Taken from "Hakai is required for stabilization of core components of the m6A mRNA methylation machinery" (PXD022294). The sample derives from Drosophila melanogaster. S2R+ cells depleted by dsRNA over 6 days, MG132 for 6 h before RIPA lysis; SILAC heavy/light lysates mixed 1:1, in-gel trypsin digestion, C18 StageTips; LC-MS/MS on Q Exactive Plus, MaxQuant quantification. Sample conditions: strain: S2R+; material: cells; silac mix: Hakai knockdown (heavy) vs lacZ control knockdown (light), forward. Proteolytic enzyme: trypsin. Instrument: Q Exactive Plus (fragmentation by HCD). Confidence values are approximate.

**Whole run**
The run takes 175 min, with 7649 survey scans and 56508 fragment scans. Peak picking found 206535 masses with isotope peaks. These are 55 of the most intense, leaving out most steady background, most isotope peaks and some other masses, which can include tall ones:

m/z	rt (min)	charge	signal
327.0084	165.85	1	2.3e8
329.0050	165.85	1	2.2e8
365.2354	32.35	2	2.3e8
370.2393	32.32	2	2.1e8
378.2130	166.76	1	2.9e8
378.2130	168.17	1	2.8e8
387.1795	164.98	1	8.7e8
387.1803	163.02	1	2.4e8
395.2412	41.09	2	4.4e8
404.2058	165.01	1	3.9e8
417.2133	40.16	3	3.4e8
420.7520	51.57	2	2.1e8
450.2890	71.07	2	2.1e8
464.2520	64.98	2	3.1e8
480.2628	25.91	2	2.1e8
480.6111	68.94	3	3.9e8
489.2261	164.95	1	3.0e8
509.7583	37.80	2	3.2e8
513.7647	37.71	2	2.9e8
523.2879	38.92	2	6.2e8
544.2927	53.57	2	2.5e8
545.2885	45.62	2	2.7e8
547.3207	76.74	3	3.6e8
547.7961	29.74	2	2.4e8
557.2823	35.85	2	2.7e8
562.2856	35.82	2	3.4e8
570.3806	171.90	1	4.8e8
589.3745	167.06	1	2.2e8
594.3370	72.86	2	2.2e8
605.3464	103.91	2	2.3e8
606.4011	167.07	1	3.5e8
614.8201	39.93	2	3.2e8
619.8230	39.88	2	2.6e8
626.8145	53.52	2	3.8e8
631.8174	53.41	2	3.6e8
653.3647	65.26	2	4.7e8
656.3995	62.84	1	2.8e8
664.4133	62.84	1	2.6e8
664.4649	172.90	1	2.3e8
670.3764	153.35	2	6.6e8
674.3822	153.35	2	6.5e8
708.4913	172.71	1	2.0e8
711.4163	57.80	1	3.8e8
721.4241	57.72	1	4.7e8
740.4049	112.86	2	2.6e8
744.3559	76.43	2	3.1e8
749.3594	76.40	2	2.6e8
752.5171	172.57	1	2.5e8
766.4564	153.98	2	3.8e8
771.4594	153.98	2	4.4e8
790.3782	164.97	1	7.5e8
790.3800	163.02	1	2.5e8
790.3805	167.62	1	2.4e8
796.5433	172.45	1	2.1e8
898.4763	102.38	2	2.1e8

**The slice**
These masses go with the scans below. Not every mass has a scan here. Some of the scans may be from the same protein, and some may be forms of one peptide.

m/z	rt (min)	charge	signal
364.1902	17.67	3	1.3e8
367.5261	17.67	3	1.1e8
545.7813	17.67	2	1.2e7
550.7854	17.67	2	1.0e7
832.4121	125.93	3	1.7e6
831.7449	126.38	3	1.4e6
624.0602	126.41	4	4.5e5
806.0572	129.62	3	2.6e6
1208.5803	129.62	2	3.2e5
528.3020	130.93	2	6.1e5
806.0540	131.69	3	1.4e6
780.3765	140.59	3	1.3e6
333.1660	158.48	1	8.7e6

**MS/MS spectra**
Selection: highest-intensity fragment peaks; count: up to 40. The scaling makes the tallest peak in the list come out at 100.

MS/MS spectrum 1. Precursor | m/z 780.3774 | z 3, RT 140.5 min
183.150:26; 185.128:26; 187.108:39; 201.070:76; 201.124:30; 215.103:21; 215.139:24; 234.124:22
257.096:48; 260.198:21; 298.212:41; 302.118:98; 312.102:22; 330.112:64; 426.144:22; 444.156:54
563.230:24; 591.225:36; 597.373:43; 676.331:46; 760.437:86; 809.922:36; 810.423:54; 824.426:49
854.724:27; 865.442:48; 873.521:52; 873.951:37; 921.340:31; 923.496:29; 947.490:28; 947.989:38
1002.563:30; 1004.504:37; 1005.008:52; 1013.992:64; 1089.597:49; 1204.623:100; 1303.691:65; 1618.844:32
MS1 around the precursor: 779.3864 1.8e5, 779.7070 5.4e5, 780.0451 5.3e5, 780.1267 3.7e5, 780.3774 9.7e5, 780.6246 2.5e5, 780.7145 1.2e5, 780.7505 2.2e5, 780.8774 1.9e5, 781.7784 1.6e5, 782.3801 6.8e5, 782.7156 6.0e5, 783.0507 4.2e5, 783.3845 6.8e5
What each peak is: 260.198 -> y2+ +LK, 597.373 -> y5+ +SHL, 760.437 -> y6+ +Y, 873.521 -> y7+ +I, 1002.563 -> y8+ +E, 1089.597 -> y9+ +S, 1204.623 -> y10+ +D, 1303.691 -> y11+ +V, 1618.844 -> y14+ +SDI, 809.922 -> y14++, 873.951 -> y15++ +Q, 947.490 -> y16++ +F, 1004.504 -> y17++ +N, 330.112 -> b2+ +C(nem)T, 444.156 -> b3+ +N, 591.225 -> b4+ +F, 921.340 -> b7+ +QSD, 865.442 -> y15-NH3++, 312.102 -> b2-H2O+, 426.144 -> b3-H2O+, 201.070 -> a1+, 302.118 -> a2+, 563.230 -> a4+, 187.108 -> internal VD-CO, 215.103 -> internal VD, 810.423 -> y14++ isotope, 947.989 -> y16++ isotope, 1005.008 -> y17++ isotope
Sequence: C(nem)TNFQSDIVDSEIYSHLLK selected as M+2
P(correct): 99%
Source protein: Fimbrin (Fim, O61604)

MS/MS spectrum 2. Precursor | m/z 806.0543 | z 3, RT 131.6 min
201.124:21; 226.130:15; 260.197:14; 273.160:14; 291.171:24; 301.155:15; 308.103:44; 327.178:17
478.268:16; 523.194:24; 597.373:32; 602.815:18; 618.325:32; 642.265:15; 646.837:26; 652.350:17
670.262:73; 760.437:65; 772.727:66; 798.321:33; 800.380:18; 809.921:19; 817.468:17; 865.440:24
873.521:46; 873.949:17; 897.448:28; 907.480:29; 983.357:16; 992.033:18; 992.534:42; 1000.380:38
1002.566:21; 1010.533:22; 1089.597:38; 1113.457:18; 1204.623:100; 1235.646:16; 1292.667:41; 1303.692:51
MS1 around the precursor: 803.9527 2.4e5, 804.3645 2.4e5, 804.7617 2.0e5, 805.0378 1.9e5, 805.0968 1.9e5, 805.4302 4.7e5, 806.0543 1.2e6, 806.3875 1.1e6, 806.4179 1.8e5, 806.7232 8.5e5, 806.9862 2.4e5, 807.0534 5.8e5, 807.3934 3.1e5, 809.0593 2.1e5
What each peak is: 260.197 -> y2+ +LK, 597.373 -> y5+ +SHL, 760.437 -> y6+ +Y, 873.521 -> y7+ +I, 1002.566 -> y8+ +E, 1089.597 -> y9+ +S, 1204.623 -> y10+ +D, 602.815 -> y10++, 1303.692 -> y11+ +V, 652.350 -> y11++, 809.921 -> y14++ +SDI, 873.949 -> y15++ +Q, 308.103 -> b2+ +RC(triox), 523.194 -> b4+ +TN, 670.262 -> b5+ +F, 798.321 -> b6+ +Q, 1000.380 -> b8+ +SD, 1113.457 -> b9+ +I, 865.440 -> y15-NH3++, 983.357 -> b8-NH3+, 642.265 -> a5+, 800.380 -> parent-NH3+++
Sequence: RC(triox)TNFQSDIVDSEIYSHLLK
P(correct): 85%
Source protein: Fimbrin (Fim, O61604)

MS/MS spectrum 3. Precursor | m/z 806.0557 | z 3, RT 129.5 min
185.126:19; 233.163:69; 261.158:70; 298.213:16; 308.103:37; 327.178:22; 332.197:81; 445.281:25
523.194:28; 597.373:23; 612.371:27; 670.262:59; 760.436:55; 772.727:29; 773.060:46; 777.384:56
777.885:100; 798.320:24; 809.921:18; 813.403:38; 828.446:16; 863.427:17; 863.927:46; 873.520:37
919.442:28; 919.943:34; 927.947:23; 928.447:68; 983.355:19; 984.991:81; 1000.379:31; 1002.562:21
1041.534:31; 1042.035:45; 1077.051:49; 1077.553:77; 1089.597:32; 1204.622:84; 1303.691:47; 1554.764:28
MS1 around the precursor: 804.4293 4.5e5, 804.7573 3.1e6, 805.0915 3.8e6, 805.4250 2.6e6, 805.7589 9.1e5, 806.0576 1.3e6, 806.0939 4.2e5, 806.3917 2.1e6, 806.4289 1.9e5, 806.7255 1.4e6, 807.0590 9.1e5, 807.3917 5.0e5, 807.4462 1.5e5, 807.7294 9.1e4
The same precursor as scan 2, but 2 min earlier. Recurring here: scan 2's y5+, y6+, y7+, y8+, y9+, y10+, y11+ and y14++.
What each peak is: 597.373 -> y5+, 760.436 -> y6+ +Y, 873.520 -> y7+ +I, 1002.562 -> y8+ +E, 1089.597 -> y9+ +S, 1204.622 -> y10+ +D, 1303.691 -> y11+ +V, 809.921 -> y14++ +SDI, 308.103 -> b2+ +RC(triox), 523.194 -> b4+ +TN, 670.262 -> b5+ +F, 798.320 -> b6+ +Q, 1000.379 -> b8+ +SD, 983.355 -> b8-NH3+
Sequence: RC(triox)TNFQSDIVDSEIYSHLLK
P(correct): 85%
Source protein: Fimbrin (Fim, O61604)

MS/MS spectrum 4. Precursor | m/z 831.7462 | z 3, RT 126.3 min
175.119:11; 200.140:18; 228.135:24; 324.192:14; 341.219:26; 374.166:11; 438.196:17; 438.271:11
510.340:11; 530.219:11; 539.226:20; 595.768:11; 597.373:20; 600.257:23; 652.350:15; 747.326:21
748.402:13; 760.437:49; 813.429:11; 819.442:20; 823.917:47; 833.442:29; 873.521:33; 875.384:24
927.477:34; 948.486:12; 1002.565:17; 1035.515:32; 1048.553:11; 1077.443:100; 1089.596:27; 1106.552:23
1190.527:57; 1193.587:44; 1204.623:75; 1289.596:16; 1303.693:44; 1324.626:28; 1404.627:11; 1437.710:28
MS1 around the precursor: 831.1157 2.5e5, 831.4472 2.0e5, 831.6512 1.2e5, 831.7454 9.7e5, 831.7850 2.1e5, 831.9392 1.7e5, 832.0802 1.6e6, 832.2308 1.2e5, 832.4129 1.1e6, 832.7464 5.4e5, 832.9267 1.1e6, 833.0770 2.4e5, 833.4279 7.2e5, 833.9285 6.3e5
Against scan 3, this peptide measures about 77.07 Da heavier. Recurring here: that scan's y5+, y6+, y7+, y8+, y9+, y10+ and y11+. Moved by the same mass: scan 3's b4+ to 600.257, b5+ to 747.326, b6+ to 875.384, b8+ to 1077.443.
What each peak is: 510.340 -> y4+, 597.373 -> y5+ +S, 760.437 -> y6+ +Y, 873.521 -> y7+ +I, 1002.565 -> y8+ +E, 1089.596 -> y9+ +S, 1204.623 -> y10+ +D, 1303.693 -> y11+ +V, 652.350 -> y11++, 600.257 -> b4+, 747.326 -> b5+ +F, 374.166 -> b5++, 875.384 -> b6+ +Q, 438.196 -> b6++, 1077.443 -> b8+ +SD, 539.226 -> b8++, 1190.527 -> b9+ +I, 595.768 -> b9++, 1289.596 -> b10+ +V, 1404.627 -> b11+ +D, 530.219 -> b8-H2O++
Sequence: RC(nem)TNFQSDIVDSEIYSHLLK
P(correct): 99%
Source protein: Fimbrin (Fim, O61604)

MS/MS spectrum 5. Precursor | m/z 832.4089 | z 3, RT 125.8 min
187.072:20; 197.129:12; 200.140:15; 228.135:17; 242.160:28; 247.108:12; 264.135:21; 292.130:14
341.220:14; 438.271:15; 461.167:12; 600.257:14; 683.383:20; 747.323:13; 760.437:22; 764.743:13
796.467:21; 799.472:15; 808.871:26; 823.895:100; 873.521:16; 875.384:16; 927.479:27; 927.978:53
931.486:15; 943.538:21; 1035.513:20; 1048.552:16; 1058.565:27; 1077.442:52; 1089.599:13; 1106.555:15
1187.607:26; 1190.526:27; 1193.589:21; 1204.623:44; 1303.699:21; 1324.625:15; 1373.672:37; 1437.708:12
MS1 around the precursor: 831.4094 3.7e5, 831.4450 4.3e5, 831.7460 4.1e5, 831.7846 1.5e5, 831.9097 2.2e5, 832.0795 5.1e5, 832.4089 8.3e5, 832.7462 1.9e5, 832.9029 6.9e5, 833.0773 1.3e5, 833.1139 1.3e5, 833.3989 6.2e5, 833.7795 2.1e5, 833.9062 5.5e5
What each peak is: 760.437 -> y6+, 873.521 -> y7+ +I, 1089.599 -> y9+ +SE, 1204.623 -> y10+ +D, 1303.699 -> y11+ +V, 600.257 -> b4+, 747.323 -> b5+ +F, 875.384 -> b6+ +Q, 1077.442 -> b8+ +SD, 1190.526 -> b9+ +I, 1187.607 -> y10-NH3+
Sequence: RC(nem)TNFQSDIVDSEIYSHLLK selected as M+2
P(correct): 90%
Source protein: Fimbrin (Fim, O61604)

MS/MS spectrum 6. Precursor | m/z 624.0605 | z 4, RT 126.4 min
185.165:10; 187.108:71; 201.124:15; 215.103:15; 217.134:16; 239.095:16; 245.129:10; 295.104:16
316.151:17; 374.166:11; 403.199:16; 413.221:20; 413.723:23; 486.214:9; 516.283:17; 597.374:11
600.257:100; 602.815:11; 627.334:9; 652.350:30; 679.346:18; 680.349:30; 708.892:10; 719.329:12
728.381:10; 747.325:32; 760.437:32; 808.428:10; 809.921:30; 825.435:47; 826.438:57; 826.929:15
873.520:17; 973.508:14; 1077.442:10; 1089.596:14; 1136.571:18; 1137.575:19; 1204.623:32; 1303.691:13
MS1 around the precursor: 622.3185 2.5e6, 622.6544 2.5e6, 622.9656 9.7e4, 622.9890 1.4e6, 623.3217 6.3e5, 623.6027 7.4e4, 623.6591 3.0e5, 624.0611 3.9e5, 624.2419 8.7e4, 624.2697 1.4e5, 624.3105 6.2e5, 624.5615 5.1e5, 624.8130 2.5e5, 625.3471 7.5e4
The same neutral mass as scan 4, at another charge and at about the same time. Recurring here: that scan's b8+, y5+, y6+, y7+, y9+, y10+, y11+ and y11++.
What each peak is: 597.374 -> y5+, 760.437 -> y6+ +Y, 873.520 -> y7+ +I, 1089.596 -> y9+ +SE, 1204.623 -> y10+ +D, 602.815 -> y10++, 1303.691 -> y11+ +V, 652.350 -> y11++, 708.892 -> y12++ +I, 809.921 -> y14++ +SD, 486.214 -> b3+ +RC(nem)T, 600.257 -> b4+ +N, 747.325 -> b5+ +F, 374.166 -> b5++, 1077.442 -> b8+ +QSD, 719.329 -> a5+, 187.108 -> internal VD-CO, 215.103 -> internal VD, 316.151 -> internal SDI
Sequence: RC(nem)TNFQSDIVDSEIYSHLLK
P(correct): 99%
Source protein: Fimbrin (Fim, O61604)

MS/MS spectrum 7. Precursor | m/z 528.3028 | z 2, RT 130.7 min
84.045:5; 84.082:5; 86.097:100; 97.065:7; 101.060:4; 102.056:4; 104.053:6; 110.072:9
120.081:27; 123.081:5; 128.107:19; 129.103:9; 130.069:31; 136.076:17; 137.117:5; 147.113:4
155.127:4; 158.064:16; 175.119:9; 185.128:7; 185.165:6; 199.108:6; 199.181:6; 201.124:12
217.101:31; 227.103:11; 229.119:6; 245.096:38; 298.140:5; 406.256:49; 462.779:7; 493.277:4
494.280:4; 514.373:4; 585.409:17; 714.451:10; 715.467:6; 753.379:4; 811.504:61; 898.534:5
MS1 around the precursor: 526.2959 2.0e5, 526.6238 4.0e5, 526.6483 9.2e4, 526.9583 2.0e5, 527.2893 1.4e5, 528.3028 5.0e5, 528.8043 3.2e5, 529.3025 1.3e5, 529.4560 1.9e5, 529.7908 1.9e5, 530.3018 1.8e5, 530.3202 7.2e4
What each peak is: 175.119 -> y1+ +R, 514.373 -> y4+ +ILL, 585.409 -> y5+ +A, 714.451 -> y6+ +E, 811.504 -> y7+ +P, 406.256 -> y7++, 898.534 -> y8+ +S, 158.064 -> b1+ +(+26)-M, 245.096 -> b2+ +S, 130.069 -> a1+, 217.101 -> a2+, 185.128 -> internal AI, 199.108 -> internal PE-CO, 227.103 -> internal PE, 298.140 -> internal PEA, 84.045 -> imm. E-H2O, 86.097 -> imm. L/I, 102.056 -> imm. E, 104.053 -> imm. M
Sequence: (+26)-MSPEAILLR
P(correct): 85%
Source protein: Fimbrin (Fim, O61604)

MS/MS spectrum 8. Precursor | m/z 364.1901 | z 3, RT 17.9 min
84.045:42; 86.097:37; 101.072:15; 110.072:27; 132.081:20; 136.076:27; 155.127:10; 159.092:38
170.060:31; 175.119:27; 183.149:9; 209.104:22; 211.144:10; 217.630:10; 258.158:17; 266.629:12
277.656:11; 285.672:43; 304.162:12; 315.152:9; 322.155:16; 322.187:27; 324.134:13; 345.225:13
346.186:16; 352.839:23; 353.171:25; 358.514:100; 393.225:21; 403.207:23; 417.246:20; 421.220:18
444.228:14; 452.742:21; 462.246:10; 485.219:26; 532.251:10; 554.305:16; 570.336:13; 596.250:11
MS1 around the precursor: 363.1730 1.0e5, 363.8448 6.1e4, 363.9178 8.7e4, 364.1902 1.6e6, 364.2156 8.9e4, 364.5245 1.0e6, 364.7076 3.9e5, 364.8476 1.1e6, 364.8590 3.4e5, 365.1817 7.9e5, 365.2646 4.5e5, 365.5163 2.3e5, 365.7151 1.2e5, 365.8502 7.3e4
What each peak is: 175.119 -> y1+ +R, 304.162 -> y2+ +E, 417.246 -> y3+ +L, 554.305 -> y4+ +H, 277.656 -> y4++, 346.186 -> y5++ +H, 403.207 -> y6++ +N, 452.742 -> y7++ +V, 444.228 -> y7-NH3++, 258.158 -> a2+, 358.514 -> parent-NH3+++, 84.045 -> imm. E-H2O, 86.097 -> imm. L/I, 110.072 -> imm. H, 159.092 -> imm. W
Sequence: WVNHHLER
P(correct): 99%
Source protein: Fimbrin (Fim, O61604)

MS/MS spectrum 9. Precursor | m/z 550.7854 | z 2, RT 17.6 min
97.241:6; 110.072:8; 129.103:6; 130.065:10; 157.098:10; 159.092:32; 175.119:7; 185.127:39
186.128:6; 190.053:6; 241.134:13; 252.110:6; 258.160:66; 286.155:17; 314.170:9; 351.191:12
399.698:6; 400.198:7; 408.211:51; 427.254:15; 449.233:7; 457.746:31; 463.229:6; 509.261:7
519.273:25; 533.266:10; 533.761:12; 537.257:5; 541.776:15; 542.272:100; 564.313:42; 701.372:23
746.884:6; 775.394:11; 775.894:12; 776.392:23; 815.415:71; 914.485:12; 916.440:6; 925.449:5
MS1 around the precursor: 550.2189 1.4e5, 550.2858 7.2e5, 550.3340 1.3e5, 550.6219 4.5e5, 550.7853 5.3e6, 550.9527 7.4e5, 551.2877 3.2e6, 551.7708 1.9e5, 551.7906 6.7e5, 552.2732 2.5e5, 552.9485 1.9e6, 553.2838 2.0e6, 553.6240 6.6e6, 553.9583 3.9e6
Relative to scan 8, this peptide measures about 10.01 Da heavier. Moved by the same mass, divided by the ion's charge: that scan's y1+ to 185.127, y2+ to 314.170, y3+ to 427.254, y4+ to 564.313, y5++ to 351.191.
What each peak is: 185.127 -> y1+ +R(+10), 314.170 -> y2+ +E, 427.254 -> y3+ +L, 564.313 -> y4+ +H, 701.372 -> y5+ +H, 351.191 -> y5++, 815.415 -> y6+ +N, 408.211 -> y6++, 914.485 -> y7+ +V, 457.746 -> y7++, 286.155 -> b2+ +WV, 400.198 -> b3+ +N, 537.257 -> b4+ +H, 916.440 -> b7+ +HLE, 399.698 -> y6-NH3++, 449.233 -> y7-NH3++, 258.160 -> a2+, 509.261 -> a4+, 541.776 -> parent-H2O++, 542.272 -> parent-NH3++, 252.110 -> internal NH, 110.072 -> imm. H, 159.092 -> imm. W
Sequence: WVNHHLER(+10)
P(correct): 99%
Source protein: Fimbrin (Fim, O61604)

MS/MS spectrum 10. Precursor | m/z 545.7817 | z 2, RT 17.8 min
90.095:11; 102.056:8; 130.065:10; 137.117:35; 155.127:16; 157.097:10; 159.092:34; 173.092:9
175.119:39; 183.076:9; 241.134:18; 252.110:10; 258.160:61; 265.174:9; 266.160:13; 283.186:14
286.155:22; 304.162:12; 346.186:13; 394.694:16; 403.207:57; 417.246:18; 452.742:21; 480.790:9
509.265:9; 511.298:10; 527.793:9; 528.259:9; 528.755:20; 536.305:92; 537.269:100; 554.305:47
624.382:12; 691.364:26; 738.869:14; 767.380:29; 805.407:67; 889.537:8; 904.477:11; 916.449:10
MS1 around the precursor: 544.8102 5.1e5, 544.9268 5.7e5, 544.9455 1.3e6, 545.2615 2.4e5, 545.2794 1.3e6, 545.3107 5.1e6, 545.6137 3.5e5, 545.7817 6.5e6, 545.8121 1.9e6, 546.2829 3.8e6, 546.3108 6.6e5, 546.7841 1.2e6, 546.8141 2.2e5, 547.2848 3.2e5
The same neutral mass as scan 8, at another charge and at about the same time. Shared peaks include scan 8's y1+, y2+, y3+, y4+, y5++, y6++ and y7++.
What each peak is: 175.119 -> y1+ +R, 304.162 -> y2+ +E, 417.246 -> y3+ +L, 554.305 -> y4+ +H, 691.364 -> y5+ +H, 346.186 -> y5++, 805.407 -> y6+ +N, 403.207 -> y6++, 904.477 -> y7+ +V, 452.742 -> y7++, 286.155 -> b2+ +WV, 916.449 -> b7+, 394.694 -> y6-NH3++, 258.160 -> a2+, 537.269 -> parent-NH3++, 252.110 -> internal NH, 102.056 -> imm. E, 159.092 -> imm. W
Sequence: WVNHHLER
P(correct): 99%
Source protein: Fimbrin (Fim, O61604)

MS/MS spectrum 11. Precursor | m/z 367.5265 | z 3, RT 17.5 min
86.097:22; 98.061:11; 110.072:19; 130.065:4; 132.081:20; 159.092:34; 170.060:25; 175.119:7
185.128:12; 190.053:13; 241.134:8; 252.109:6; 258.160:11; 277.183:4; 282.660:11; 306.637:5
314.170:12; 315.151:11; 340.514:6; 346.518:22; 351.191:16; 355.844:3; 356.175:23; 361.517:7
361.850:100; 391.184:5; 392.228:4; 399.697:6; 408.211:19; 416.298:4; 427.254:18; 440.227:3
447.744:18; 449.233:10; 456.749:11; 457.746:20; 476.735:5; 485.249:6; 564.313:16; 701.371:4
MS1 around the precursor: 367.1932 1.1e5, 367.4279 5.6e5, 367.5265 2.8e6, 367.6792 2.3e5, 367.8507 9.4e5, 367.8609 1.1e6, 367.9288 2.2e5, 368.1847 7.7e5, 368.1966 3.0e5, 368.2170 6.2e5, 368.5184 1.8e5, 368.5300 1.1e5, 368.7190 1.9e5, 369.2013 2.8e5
The same neutral mass as scan 9, at another charge and at about the same time. Recurring here: that scan's y1+, y2+, y3+, y4+, y5+, y5++, y6++ and y7++.
What each peak is: 185.128 -> y1+ +R(+10), 314.170 -> y2+ +E, 427.254 -> y3+ +L, 564.313 -> y4+ +H, 282.660 -> y4++, 701.371 -> y5+ +H, 351.191 -> y5++, 408.211 -> y6++ +N, 457.746 -> y7++ +V, 399.697 -> y6-NH3++, 449.233 -> y7-NH3++, 258.160 -> a2+, 361.850 -> parent-NH3+++, 252.109 -> internal NH, 86.097 -> imm. L/I, 110.072 -> imm. H, 159.092 -> imm. W
Sequence: WVNHHLER(+10)
P(correct): 99%
Source protein: Fimbrin (Fim, O61604)

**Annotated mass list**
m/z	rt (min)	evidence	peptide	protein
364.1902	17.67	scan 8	WVNHHLER	Fim
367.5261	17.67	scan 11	WVNHHLER(+10)	Fim
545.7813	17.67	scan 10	WVNHHLER	Fim
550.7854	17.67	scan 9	WVNHHLER(+10)	Fim
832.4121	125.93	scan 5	RC(nem)TNFQSDIVDSEIYSHLLK selected as M+2	Fim
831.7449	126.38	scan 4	RC(nem)TNFQSDIVDSEIYSHLLK	Fim
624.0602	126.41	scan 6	RC(nem)TNFQSDIVDSEIYSHLLK	Fim
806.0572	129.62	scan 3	RC(triox)TNFQSDIVDSEIYSHLLK	Fim
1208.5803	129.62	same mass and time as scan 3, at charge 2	RC(triox)TNFQSDIVDSEIYSHLLK	Fim
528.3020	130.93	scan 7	(+26)-MSPEAILLR	Fim
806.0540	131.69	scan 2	RC(triox)TNFQSDIVDSEIYSHLLK	Fim
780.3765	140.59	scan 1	C(nem)TNFQSDIVDSEIYSHLLK selected as M+2	Fim
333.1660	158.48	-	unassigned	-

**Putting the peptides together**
- Scans 1, 2, 3, 4, 5, 6, 7, 8, 9, 10 and 11: 4 peptides of Fimbrin (Fim, O61604). These scans cover residues 269-285 and 291-310 of its 640 residues.